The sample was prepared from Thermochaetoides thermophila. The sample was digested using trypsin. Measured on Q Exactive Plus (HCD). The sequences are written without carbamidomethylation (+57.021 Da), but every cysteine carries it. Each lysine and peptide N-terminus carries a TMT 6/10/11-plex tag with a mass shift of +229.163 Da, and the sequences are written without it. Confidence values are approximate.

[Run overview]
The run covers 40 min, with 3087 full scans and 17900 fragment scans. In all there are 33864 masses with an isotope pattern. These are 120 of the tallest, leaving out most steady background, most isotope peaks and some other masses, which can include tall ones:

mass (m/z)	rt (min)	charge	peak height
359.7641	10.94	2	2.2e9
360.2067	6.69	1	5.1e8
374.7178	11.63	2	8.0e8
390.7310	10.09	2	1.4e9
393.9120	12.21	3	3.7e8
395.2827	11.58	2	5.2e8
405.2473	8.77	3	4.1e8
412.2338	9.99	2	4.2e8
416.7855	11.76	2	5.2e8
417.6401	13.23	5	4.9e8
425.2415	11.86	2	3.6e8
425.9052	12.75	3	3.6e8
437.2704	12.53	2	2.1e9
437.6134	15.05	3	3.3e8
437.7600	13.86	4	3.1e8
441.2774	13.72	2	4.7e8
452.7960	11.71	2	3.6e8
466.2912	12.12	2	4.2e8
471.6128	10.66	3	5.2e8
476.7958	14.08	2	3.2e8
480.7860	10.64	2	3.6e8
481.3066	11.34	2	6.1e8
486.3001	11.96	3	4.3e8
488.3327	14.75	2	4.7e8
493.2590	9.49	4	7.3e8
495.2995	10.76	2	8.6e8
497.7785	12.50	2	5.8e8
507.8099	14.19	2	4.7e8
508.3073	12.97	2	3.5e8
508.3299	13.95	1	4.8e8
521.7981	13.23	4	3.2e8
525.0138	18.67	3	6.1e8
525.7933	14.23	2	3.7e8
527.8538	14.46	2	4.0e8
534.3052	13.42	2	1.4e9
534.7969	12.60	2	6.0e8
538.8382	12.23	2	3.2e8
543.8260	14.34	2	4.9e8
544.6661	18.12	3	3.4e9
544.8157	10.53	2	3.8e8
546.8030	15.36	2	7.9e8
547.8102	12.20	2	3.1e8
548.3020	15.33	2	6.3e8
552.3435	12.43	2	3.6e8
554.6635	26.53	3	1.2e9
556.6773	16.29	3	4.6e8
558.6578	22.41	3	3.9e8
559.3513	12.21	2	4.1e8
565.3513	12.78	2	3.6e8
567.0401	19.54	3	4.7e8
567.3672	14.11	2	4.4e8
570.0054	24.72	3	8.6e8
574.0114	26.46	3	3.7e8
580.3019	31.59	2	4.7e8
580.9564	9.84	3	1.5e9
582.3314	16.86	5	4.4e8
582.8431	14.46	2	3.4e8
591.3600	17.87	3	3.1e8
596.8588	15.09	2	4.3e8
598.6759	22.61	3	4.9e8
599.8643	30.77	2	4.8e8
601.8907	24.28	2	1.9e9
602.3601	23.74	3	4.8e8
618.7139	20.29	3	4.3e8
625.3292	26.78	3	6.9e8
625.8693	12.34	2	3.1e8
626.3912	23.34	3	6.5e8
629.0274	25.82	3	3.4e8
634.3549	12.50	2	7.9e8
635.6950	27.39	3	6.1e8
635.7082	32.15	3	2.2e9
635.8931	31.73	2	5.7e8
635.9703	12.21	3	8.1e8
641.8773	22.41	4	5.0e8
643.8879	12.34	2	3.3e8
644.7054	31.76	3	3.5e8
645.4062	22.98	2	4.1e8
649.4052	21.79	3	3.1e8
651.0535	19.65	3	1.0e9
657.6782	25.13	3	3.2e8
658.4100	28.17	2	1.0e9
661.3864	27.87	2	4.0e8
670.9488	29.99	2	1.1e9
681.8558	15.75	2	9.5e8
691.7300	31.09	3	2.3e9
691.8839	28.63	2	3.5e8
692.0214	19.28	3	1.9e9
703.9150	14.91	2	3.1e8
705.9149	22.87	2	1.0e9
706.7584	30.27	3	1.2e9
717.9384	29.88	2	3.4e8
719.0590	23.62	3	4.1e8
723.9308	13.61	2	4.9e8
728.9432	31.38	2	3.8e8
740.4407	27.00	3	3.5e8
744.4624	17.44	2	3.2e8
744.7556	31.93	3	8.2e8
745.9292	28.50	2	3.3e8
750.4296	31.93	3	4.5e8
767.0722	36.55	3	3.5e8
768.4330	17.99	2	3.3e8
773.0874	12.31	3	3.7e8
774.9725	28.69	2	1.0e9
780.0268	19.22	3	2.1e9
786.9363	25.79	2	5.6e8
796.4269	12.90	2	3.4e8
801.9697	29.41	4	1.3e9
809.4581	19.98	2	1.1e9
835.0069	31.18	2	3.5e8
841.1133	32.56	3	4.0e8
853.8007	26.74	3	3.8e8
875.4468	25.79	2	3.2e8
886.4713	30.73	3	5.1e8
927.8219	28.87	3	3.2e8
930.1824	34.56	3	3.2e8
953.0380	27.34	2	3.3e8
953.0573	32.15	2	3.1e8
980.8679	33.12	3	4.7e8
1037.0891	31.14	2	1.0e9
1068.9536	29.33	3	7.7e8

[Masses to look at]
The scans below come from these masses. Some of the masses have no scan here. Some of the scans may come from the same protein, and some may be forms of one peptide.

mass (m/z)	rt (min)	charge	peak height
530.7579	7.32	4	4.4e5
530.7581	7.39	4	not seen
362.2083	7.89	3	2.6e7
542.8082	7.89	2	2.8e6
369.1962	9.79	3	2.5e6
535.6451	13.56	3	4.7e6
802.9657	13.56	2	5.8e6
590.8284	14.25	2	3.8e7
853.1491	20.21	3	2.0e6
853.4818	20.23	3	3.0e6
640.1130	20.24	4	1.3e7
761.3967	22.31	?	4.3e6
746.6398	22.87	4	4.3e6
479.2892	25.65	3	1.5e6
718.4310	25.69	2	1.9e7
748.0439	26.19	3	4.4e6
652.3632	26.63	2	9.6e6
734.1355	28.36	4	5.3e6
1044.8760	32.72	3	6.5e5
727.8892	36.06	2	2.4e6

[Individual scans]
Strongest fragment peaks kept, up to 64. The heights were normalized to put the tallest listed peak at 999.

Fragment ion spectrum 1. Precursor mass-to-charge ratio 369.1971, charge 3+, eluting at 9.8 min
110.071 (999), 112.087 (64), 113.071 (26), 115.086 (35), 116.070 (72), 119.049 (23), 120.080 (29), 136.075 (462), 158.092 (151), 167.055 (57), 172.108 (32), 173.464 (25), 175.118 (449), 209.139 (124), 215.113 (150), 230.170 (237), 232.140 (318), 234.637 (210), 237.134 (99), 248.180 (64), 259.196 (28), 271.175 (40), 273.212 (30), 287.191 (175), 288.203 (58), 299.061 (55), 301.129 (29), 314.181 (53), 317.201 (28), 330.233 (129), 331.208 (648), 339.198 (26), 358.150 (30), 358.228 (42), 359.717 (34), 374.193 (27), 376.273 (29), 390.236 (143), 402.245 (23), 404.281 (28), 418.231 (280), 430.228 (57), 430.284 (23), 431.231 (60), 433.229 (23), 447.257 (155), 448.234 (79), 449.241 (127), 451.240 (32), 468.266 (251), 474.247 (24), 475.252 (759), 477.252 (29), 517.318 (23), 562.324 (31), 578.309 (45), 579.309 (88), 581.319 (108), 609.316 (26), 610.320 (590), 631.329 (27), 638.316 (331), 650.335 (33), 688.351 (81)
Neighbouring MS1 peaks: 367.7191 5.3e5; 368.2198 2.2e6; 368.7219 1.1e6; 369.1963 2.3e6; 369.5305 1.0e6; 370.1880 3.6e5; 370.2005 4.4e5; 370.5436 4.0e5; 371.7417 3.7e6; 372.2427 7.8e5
Likeliest peptide: GMGYHVGR (confidence 0.99)
Assignments:
110.07 → immonium H
112.09 → immonium R-NH3
136.08 → immonium Y
158.09 → y1-NH3
175.12 → y1
209.14 → internal HV-CO
215.11 → y2-NH3
230.17 → whole tag
232.14 → y2
234.64 → y4++
237.13 → internal HV
259.20 → a1
287.19 → b1
301.13 → internal YH
314.18 → y3-NH3
331.21 → y3
358.15 → internal GYH
390.24 → a2
418.23 → b2
447.26 → a3
451.24 → y4-NH3
468.27 → y4
475.25 → b3
610.32 → a4
631.33 → y5
638.32 → b4
688.35 → y6

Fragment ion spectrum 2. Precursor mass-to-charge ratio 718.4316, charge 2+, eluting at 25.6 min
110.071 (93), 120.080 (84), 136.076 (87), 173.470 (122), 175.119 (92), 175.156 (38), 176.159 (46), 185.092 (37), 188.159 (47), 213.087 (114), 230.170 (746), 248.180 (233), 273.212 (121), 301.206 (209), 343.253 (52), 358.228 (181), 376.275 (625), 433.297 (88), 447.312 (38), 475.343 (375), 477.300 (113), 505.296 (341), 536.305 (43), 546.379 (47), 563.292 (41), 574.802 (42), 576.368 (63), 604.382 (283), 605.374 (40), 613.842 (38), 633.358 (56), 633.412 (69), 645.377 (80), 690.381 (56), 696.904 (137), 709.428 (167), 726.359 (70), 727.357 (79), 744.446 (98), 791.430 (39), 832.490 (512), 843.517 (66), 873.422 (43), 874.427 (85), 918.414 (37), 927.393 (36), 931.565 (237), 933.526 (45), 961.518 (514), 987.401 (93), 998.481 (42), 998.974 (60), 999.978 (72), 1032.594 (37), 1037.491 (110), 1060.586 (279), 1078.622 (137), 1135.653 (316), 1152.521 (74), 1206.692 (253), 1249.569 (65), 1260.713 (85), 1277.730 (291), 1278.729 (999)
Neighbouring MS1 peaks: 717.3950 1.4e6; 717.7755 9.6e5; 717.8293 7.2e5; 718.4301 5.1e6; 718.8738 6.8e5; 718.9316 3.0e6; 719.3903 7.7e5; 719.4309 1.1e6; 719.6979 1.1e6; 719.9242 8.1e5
Likeliest peptide: AGFVDIEVK (confidence 0.99)
Assignments:
120.08 → immonium F
230.17 → whole tag
273.21 → a1
301.21 → b1
358.23 → b2
376.28 → y1
475.34 → y2
477.30 → a3
505.30 → b3
604.38 → y3
709.43 → precursor-H2O++
931.57 → y6
933.53 → a7
961.52 → b7
1032.59 → a8
1060.59 → b8
1078.62 → y7
1135.65 → y8

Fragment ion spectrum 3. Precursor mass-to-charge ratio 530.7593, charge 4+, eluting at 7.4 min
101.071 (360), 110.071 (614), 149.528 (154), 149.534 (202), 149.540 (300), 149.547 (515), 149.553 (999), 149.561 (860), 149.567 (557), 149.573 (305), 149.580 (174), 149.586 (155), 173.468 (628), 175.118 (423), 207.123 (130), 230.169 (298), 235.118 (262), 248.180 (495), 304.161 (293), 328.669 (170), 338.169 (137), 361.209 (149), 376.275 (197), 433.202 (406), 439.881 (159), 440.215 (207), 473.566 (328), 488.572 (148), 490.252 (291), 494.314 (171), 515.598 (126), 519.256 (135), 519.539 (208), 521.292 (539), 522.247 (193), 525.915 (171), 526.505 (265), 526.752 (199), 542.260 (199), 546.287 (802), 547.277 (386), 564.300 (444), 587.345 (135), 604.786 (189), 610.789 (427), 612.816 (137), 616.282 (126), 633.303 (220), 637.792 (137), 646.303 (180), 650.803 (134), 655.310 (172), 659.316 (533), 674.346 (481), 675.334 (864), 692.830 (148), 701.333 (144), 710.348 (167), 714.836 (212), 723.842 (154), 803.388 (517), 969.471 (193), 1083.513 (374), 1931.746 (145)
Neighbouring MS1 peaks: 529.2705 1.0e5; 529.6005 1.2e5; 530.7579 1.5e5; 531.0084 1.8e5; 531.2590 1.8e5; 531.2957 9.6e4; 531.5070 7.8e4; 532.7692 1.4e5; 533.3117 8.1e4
Likeliest peptide: MEGQQPHNGTHQLEER (confidence 0.99)
Assignments:
101.07 → immonium Q
110.07 → immonium H
175.12 → y1
207.12 → internal PH-CO
230.17 → whole tag
235.12 → internal PH
304.16 → y2
328.67 → y5-H2O++
361.21 → b1
433.20 → y3
439.88 → y11+++
440.22 → y11+++ 13C
490.25 → b2
519.26 → b7++
526.51 → precursor-NH3++++
526.75 → precursor-NH3++++ 13C
542.26 → y9++
546.29 → y4
547.28 → b3
604.79 → b9++
610.79 → y10++
646.30 → b10-H2O++
650.80 → y11-NH3++
655.31 → b10++
659.32 → y11++
674.35 → y5
675.33 → b4
714.84 → b11-H2O++
723.84 → b11++
803.39 → b5
969.47 → y8
1083.51 → y9

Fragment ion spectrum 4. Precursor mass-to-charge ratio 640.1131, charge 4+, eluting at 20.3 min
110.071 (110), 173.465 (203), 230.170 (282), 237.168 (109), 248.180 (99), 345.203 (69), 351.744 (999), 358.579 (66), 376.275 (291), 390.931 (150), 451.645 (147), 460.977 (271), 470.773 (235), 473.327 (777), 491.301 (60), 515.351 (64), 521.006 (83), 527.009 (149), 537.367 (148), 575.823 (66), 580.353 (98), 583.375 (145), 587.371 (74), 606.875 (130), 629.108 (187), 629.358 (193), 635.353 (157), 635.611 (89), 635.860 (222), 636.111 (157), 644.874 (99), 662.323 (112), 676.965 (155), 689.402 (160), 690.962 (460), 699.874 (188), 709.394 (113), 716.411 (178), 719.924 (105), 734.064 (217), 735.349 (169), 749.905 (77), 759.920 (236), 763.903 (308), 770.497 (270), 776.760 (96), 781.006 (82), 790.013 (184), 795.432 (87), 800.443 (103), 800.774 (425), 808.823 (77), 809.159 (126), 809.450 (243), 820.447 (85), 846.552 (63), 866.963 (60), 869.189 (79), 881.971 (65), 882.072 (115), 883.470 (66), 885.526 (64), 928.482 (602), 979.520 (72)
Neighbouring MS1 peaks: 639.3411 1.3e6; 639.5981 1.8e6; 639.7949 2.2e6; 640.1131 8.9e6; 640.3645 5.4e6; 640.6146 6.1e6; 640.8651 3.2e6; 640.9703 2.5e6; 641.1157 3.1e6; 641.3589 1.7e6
Likeliest peptide: TIRPQDVTEEQLTDGLRK (confidence 0.99)
Assignments:
230.17 → whole tag
351.74 → y4++
376.28 → y1
470.77 → b6++
515.35 → y2-NH3
580.35 → y8++
583.38 → b3-NH3
635.35 → b9++
635.61 → precursor-H2O++++
635.86 → precursor-NH3++++
636.11 → precursor-NH3++++ 13C
644.87 → y9++
699.87 → b10++
709.39 → y10++
759.92 → y11++
763.90 → b11++
800.44 → y12-H2O++
809.45 → y12++
820.45 → b12++
866.96 → y13++
928.48 → b14++
979.52 → y15++

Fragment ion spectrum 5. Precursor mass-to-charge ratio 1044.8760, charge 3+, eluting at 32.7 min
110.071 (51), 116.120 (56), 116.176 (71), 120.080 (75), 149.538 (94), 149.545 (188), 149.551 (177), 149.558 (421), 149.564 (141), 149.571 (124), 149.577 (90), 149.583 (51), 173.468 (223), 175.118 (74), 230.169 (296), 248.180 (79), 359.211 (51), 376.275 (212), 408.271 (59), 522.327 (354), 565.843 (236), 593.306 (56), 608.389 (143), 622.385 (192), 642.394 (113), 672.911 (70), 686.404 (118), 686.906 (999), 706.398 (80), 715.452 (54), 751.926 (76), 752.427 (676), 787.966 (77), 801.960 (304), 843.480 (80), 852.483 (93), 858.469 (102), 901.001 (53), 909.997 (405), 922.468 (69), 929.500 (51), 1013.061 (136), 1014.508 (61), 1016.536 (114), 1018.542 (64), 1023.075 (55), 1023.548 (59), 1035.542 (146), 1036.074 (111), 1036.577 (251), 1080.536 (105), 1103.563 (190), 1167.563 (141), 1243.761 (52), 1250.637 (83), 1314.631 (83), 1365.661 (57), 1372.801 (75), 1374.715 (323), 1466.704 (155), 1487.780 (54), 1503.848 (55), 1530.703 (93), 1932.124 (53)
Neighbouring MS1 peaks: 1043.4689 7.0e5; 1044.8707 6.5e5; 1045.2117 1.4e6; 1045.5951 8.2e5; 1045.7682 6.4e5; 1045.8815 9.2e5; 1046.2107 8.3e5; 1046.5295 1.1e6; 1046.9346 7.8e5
Likeliest peptide: VKEIDSIEMVTDFSSATDLGM[+15.9949]TLR (confidence 0.99)
Assignments:
120.08 → immonium F
175.12 → y1
230.17 → whole tag
408.27 → b3++
522.33 → b5++
565.84 → b6++
593.31 → y5
622.39 → b7++
642.39 → y6-CH4SO
686.91 → b8++
752.43 → b9++
801.96 → b10++
843.48 → b11-H2O++
852.48 → b11++
858.47 → y8-CH4SO
910.00 → b12++
922.47 → y8
929.50 → y9-CH4SO
1016.54 → y10-CH4SO
1018.54 → b14-NH3++
1023.55 → precursor-CH4SO+++
1080.54 → y10
1103.56 → y11-CH4SO
1167.56 → y11
1243.76 → b7
1250.64 → y12-CH4SO
1314.63 → y12
1365.66 → y13-CH4SO
1372.80 → b8
1466.70 → y14-CH4SO
1503.85 → b9
1530.70 → y14

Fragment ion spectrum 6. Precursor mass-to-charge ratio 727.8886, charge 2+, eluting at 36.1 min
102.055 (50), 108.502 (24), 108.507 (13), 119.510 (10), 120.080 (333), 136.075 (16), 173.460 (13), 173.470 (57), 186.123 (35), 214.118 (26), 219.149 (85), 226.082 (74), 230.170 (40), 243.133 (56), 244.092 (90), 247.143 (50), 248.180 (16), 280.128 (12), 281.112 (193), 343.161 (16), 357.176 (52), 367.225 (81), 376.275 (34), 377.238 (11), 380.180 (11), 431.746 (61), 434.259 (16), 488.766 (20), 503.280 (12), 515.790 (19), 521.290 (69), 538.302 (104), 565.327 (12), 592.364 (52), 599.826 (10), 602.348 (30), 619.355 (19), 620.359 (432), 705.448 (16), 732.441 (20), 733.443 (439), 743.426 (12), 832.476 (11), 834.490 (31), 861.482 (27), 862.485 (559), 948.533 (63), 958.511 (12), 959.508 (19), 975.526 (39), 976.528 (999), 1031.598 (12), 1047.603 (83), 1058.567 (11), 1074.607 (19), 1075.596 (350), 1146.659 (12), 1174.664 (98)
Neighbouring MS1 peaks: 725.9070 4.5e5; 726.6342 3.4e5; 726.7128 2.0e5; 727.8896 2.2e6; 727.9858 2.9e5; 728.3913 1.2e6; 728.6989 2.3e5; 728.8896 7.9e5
Likeliest peptide: FGSVLENVVFD (confidence 0.99)
Assignments:
102.06 → immonium E
120.08 → immonium F
186.12 → internal NV-CO
214.12 → internal NV
219.15 → internal VF-CO
226.08 → internal EN-H2O
230.17 → whole tag
243.13 → internal LE
244.09 → internal EN
247.14 → internal VF
281.11 → y2
343.16 → internal ENV
357.18 → internal LEN
377.24 → b1
380.18 → y3
434.26 → b2
503.28 → b3-H2O
521.29 → b3
592.36 → a4
602.35 → b4-H2O
620.36 → b4
705.45 → a5
733.44 → b5
834.49 → a6
862.49 → b6
948.53 → a7
958.51 → b7-H2O
959.51 → b7-NH3
976.53 → b7
1047.60 → a8
1058.57 → b8-NH3
1075.60 → b8
1174.66 → b9

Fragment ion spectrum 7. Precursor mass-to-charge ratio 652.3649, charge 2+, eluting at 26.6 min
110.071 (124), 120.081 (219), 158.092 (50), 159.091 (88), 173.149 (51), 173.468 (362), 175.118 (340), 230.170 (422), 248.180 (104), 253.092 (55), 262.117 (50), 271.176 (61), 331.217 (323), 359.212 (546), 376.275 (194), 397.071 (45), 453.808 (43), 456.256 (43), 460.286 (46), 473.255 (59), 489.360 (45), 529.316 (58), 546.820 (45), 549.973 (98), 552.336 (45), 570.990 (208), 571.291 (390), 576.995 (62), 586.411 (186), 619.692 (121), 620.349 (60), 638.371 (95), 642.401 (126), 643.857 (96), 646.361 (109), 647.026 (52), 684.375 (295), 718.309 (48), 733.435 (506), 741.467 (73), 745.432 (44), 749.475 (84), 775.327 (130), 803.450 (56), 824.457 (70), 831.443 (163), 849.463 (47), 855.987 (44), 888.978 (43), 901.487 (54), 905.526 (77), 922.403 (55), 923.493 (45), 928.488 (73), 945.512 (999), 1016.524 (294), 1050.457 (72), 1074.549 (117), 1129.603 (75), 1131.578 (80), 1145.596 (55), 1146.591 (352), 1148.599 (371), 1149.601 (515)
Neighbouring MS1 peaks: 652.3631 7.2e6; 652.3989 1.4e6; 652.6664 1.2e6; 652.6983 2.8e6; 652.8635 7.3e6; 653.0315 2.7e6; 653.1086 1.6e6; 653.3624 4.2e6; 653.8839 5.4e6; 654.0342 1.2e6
Likeliest peptide: EPDIFNAIR (confidence 0.99)
Assignments:
120.08 → immonium F
158.09 → y1-NH3
175.12 → y1
230.17 → whole tag
262.12 → internal FN
271.18 → y2-NH3
331.22 → a1
359.21 → b1
456.26 → y4-NH3
473.26 → y8++
571.29 → b3
620.35 → y5
684.38 → b4
733.44 → y6
803.45 → a5
831.44 → b5
928.49 → y8-NH3
945.51 → y8
1016.52 → b7
1129.60 → b8

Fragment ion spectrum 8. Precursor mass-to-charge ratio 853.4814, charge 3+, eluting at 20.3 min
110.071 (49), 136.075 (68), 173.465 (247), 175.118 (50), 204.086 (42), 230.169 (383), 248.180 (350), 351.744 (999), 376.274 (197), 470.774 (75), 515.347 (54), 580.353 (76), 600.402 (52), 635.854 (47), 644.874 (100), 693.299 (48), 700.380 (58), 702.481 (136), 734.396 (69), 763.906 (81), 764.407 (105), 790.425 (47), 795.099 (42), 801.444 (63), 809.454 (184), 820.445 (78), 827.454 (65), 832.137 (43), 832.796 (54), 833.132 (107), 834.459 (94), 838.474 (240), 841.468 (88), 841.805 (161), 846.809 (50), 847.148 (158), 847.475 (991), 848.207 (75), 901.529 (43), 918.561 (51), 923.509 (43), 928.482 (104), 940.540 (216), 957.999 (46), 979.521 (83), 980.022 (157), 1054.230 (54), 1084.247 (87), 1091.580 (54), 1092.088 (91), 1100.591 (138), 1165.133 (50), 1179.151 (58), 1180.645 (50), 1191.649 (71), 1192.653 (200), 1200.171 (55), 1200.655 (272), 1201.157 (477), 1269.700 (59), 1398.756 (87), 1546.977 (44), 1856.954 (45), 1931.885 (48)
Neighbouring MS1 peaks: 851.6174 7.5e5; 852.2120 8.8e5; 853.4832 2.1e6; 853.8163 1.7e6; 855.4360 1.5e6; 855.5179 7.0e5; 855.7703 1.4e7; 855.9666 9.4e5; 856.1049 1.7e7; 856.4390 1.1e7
Likeliest peptide: TIRPQDVTEEQLTDGLRK picked at isotope +1 (confidence 0.90)
Assignments:
230.17 → whole tag
351.74 → y4++
376.27 → y1
470.77 → b6++
515.35 → y2-NH3
580.35 → y8++
600.40 → b3
644.87 → y9++
702.48 → y4
763.91 → b11++
764.41 → b11++ 13C
809.45 → y12++
820.45 → b12++
847.15 → precursor-H2O+++
847.48 → precursor-NH3+++
901.53 → y6-NH3
918.56 → y6
923.51 → b6-NH3
928.48 → b14++
940.54 → b6
979.52 → y15++
980.02 → y15++ 13C
1091.58 → b17++
1092.09 → b17++ 13C
1269.70 → b9

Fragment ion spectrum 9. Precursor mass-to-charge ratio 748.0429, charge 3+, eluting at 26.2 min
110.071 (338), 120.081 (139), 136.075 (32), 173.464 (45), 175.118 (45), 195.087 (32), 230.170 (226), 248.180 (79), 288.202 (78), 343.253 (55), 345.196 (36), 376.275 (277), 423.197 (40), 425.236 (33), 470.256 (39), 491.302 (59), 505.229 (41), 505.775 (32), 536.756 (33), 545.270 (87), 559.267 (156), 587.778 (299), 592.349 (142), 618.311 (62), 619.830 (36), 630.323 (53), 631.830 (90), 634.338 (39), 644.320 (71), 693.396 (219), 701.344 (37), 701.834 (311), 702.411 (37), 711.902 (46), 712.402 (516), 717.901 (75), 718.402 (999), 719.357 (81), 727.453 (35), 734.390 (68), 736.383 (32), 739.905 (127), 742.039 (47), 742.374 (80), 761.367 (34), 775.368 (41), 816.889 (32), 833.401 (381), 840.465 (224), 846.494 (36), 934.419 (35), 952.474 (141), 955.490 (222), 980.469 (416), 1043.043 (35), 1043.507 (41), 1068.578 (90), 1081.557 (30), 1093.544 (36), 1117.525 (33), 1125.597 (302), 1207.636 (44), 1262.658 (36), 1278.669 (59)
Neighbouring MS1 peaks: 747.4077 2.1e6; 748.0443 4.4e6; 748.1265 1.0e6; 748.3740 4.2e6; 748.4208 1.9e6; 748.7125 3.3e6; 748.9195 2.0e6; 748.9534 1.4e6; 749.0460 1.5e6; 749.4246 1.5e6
Likeliest peptide: N[+0.9840]CLTNFHGLDFTTDK (confidence 0.99)
Assignments:
110.07 → immonium H
120.08 → immonium F
195.09 → internal HG
230.17 → whole tag
345.20 → b1
376.28 → y1
423.20 → internal HGLD
491.30 → y2
505.23 → b2
559.27 → b7++
587.78 → b8++
592.35 → y3
618.31 → b3
631.83 → y9++
644.32 → b9++
693.40 → y4
701.34 → b4-H2O
701.83 → b10++
719.36 → b4
742.04 → precursor-H2O+++
742.37 → precursor-NH3+++
775.37 → b11++
816.89 → b12-H2O++
833.40 → b5
840.47 → y5
952.47 → a6
955.49 → y6
980.47 → b6
1068.58 → y7
1117.53 → b7
1125.60 → y8
1262.66 → y9

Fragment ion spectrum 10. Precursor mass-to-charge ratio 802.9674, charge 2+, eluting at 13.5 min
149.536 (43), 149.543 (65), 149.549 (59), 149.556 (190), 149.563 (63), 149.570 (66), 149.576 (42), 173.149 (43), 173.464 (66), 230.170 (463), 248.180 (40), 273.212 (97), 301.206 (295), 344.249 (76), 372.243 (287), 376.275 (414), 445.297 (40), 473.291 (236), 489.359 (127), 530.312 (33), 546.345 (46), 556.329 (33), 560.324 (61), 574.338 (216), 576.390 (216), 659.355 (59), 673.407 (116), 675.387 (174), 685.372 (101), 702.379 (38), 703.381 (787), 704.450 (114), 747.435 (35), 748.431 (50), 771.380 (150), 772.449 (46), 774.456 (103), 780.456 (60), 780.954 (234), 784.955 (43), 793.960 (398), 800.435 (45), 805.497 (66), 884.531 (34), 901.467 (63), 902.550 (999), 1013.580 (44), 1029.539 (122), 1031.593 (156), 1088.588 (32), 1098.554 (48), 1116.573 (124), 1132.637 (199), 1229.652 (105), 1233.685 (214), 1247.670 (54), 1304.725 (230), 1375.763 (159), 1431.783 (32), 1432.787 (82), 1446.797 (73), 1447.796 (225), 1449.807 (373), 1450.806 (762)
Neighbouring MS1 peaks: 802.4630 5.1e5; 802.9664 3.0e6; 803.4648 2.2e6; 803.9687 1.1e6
Likeliest peptide: AATTEPTQSLK (confidence 0.99)
Assignments:
230.17 → whole tag
273.21 → a1
301.21 → b1
344.25 → a2
372.24 → b2
376.28 → y1
445.30 → a3
473.29 → b3
489.36 → y2
546.35 → a4
556.33 → b4-H2O
574.34 → b4
576.39 → y3
675.39 → a5
685.37 → b5-H2O
703.38 → b5
704.45 → y4
793.96 → precursor-H2O++
800.44 → b6
805.50 → y5
884.53 → y6-H2O
902.55 → y6
1013.58 → y7-H2O
1029.54 → b8
1031.59 → y7
1098.55 → b9-H2O
1116.57 → b9
1132.64 → y8
1229.65 → b10
1233.69 → y9
1304.73 → y10

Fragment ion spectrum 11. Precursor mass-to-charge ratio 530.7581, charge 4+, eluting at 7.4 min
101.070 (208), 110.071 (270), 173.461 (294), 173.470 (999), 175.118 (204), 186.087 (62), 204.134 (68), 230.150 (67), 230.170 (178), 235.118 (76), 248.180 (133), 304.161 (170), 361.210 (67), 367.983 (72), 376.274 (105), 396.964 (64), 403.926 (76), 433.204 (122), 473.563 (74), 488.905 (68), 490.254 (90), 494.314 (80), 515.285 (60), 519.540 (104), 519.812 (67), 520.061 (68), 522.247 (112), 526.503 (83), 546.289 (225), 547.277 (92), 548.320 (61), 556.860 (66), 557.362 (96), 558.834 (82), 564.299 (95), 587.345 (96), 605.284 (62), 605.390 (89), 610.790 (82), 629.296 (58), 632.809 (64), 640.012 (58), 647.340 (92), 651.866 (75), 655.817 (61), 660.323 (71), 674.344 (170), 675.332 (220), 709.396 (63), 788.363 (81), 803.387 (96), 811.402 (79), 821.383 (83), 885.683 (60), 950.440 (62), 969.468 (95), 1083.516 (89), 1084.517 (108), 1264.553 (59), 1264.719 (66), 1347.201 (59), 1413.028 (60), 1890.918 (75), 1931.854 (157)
Same precursor as scan 3 and at about the same time. The peaks in common include scan 3's y1, y2, y3, y4, y5, y8, y9 and y10++.
Likeliest peptide: MEGQQPHNGTHQLEER (confidence 0.99)
Assignments:
101.07 → immonium Q
110.07 → immonium H
175.12 → y1
230.17 → whole tag
304.16 → y2
361.21 → b1
433.20 → y3
490.25 → b2
526.50 → precursor-NH3++++
546.29 → y4
547.28 → b3
610.79 → y10++
647.34 → a4
674.34 → y5
675.33 → b4
803.39 → b5
811.40 → y6
969.47 → y8
1083.52 → y9
1084.52 → y9 13C

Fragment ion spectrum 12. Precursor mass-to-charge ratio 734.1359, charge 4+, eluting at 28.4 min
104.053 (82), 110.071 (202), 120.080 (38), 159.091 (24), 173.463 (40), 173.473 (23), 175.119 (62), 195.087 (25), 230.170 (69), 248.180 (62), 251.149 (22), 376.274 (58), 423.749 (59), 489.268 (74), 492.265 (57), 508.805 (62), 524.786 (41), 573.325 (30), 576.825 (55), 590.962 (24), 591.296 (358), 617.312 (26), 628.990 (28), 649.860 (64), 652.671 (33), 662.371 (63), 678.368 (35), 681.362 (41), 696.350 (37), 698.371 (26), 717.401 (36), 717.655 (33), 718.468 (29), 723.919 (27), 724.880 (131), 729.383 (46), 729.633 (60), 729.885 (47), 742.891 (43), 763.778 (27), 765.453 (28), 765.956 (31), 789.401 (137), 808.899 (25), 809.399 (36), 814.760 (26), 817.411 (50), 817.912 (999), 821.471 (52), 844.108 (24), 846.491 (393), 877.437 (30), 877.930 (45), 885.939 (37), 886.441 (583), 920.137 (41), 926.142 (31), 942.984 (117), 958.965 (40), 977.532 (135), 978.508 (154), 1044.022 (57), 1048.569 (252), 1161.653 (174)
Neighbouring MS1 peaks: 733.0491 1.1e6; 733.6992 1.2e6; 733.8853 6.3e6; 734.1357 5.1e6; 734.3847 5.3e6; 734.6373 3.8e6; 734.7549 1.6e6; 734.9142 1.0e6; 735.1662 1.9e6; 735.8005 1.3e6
Likeliest peptide: FDLGALMALHGESSEEAGQKVER picked at isotope +1 (confidence 0.99)
Assignments:
104.05 → immonium M
110.07 → immonium H
120.08 → immonium F
175.12 → y1
195.09 → internal HG
230.17 → whole tag
251.15 → internal LH
492.27 → b2
508.81 → y7++
573.33 → y8++
591.30 → y14+++
628.99 → y15+++
649.86 → b10++
652.67 → y16+++
662.37 → b4
678.37 → b11++
681.36 → y10++
696.35 → y17+++
724.88 → y11++
729.38 → precursor-H2O++++
729.63 → precursor-NH3++++
729.89 → precursor-NH3++++ 13C
742.89 → b12++
789.40 → y12++
808.90 → y13-H2O++
809.40 → y13-NH3++
817.91 → y13++
844.11 → b20+++
846.49 → b6
877.44 → y14-H2O++
877.93 → y14-NH3++
886.44 → y14++
920.14 → b22+++
942.98 → y15++
958.97 → b16++
977.53 → b7
978.51 → y16++
1044.02 → y17++
1048.57 → b8
1161.65 → b9

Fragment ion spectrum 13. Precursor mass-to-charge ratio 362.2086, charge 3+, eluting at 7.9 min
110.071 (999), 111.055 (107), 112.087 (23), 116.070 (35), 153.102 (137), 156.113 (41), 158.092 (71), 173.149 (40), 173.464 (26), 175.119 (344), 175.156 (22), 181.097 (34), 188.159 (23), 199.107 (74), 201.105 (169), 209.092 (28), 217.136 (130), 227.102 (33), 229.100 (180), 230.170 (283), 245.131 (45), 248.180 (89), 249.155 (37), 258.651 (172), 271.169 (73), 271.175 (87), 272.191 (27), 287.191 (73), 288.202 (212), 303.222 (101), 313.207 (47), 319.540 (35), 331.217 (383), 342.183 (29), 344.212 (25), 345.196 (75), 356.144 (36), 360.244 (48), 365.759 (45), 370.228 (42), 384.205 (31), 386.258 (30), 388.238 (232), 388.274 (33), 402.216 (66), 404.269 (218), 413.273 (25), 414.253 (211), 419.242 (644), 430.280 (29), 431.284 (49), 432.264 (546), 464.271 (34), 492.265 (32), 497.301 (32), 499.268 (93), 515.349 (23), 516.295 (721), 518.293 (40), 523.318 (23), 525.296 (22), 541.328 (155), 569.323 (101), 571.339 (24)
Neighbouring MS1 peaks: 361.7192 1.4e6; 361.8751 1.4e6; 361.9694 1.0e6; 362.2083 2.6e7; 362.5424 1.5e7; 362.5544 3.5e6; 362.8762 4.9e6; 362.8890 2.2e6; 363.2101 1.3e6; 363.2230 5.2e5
Likeliest peptide: TTHPMIR (confidence 0.99)
Assignments:
110.07 → immonium H
112.09 → immonium R-NH3
158.09 → y1-NH3
175.12 → y1
201.11 → internal PM-CO
217.14 → internal MI-CO
229.10 → internal PM
230.17 → whole tag
245.13 → internal MI
258.65 → y4++
271.18 → y2-NH3
288.20 → y2
303.22 → a1
331.22 → b1
342.18 → internal PMI
402.22 → y3-NH3
404.27 → a2
414.25 → b2-H2O
419.24 → y3
432.26 → b2
499.27 → y4-NH3
516.30 → y4
541.33 → a3
569.32 → b3

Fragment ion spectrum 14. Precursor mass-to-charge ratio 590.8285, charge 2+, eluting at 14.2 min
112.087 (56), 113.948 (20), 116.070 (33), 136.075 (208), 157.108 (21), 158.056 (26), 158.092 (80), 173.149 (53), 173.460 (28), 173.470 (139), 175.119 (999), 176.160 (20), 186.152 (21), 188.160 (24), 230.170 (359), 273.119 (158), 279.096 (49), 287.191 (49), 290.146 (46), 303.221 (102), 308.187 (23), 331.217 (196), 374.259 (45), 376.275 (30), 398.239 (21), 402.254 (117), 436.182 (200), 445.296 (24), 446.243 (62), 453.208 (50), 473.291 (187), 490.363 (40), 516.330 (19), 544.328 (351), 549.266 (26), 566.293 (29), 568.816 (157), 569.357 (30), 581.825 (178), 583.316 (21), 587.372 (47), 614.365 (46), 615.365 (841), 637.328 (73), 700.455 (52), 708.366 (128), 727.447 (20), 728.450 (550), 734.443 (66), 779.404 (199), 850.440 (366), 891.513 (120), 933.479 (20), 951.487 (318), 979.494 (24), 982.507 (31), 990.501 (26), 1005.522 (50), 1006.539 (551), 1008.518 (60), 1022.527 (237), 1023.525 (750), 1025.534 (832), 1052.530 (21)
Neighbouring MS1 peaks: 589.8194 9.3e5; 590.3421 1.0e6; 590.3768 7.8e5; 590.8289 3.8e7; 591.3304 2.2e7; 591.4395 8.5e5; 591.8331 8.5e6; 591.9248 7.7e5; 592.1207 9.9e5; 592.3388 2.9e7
Likeliest peptide: TAAAAIYDR (confidence 0.99)
Assignments:
112.09 → immonium R-NH3
136.08 → immonium Y
157.11 → y1-H2O
158.09 → y1-NH3
175.12 → y1
230.17 → whole tag
273.12 → y2-NH3
279.10 → internal YD
290.15 → y2
303.22 → a1
331.22 → b1
374.26 → a2
402.25 → b2
436.18 → y3-NH3
445.30 → a3
453.21 → y3
473.29 → b3
516.33 → a4
544.33 → b4
549.27 → y4-NH3
566.29 → y4
581.83 → precursor-H2O++
587.37 → a5
615.37 → b5
637.33 → y5
700.46 → a6
708.37 → y6
728.45 → b6
779.40 → y7
850.44 → y8
891.51 → b7
1006.54 → b8

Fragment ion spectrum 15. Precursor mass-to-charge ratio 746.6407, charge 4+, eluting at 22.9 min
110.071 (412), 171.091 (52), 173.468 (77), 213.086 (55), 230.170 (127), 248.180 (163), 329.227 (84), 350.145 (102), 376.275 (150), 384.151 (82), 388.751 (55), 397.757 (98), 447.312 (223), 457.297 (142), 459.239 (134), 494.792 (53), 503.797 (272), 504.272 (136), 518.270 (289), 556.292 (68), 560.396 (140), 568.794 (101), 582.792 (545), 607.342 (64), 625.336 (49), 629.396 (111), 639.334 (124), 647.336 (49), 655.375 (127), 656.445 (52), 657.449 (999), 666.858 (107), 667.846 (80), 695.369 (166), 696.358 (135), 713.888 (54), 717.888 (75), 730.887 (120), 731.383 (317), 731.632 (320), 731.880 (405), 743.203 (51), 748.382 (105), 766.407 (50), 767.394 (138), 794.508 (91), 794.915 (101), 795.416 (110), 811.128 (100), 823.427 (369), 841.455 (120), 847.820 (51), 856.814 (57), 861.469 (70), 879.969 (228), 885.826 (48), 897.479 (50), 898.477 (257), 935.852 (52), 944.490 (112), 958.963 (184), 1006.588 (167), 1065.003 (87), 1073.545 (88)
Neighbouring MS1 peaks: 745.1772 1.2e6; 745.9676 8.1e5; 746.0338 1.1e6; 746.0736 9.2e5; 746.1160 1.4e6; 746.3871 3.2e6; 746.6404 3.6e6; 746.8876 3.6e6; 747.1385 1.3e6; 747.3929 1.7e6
Likeliest peptide: no confident match

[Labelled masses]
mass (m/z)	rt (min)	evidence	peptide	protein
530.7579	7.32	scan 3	MEGQQPHNGTHQLEER	Serine/threonine-protein kinase-like protein (G0SC09)
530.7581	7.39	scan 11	MEGQQPHNGTHQLEER	Serine/threonine-protein kinase-like protein (G0SC09)
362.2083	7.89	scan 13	TTHPMIR	Uncharacterized protein (G0S898)
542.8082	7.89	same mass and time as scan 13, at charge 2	TTHPMIR	Uncharacterized protein (G0S898)
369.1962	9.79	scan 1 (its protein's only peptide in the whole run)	GMGYHVGR	Uncharacterized protein (G0SE69) (rests on one peptide)
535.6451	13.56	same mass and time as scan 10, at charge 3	AATTEPTQSLK	Serine/threonine-protein kinase-like protein (G0SC09)
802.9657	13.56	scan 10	AATTEPTQSLK	Serine/threonine-protein kinase-like protein (G0SC09)
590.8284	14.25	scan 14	TAAAAIYDR	Uncharacterized protein (G0S898)
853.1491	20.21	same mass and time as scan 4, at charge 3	TIRPQDVTEEQLTDGLRK	Uncharacterized protein (G0S898)
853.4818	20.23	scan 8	TIRPQDVTEEQLTDGLRK picked at isotope +1	Uncharacterized protein (G0S898)
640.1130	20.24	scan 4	TIRPQDVTEEQLTDGLRK	Uncharacterized protein (G0S898)
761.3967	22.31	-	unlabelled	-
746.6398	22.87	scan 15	unlabelled	-
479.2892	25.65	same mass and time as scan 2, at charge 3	AGFVDIEVK	Methyltransferase-like protein (G0S2S3)
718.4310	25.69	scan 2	AGFVDIEVK	Methyltransferase-like protein (G0S2S3)
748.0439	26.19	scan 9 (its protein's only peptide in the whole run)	N[+0.9840]CLTNFHGLDFTTDK	RPS1 (rests on one peptide)
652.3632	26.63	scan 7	EPDIFNAIR	Phosphoenolpyruvate carboxykinase (ATP) (G0S935)
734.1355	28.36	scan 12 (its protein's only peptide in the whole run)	FDLGALMALHGESSEEAGQKVER picked at isotope +1	RPS1 (rests on one peptide)
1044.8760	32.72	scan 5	VKEIDSIEMVTDFSSATDLGM[+15.9949]TLR	Uncharacterized protein (G0S898)
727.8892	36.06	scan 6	FGSVLENVVFD	Phosphoenolpyruvate carboxykinase (ATP) (G0S935)

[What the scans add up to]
- Scans 3, 10 and 11: 2 peptides of Serine/threonine-protein kinase-like protein (CTHT_0055480, G0SC09, Chaetomium thermophilum). These scans cover residues 39-49 and 477-492 of its 583 residues.
- Scans 4, 5, 8, 13 and 14: 4 peptides of Uncharacterized protein (CTHT_0038060, G0S898, Chaetomium thermophilum). These scans cover residues 77-107, 221-238 and 362-370 of its 460 residues.
- Scans 6 and 7: 2 peptides of Phosphoenolpyruvate carboxykinase (ATP) (CTHT_0044390, G0S935, Chaetomium thermophilum). These scans cover residues 345-364 of its 594 residues.
- Scans 9 and 12: 2 peptides of Small ribosomal subunit protein eS1 (RPS1, G0S7T8, Chaetomium thermophilum). These scans cover residues 95-109 and 223-245 of its 255 residues.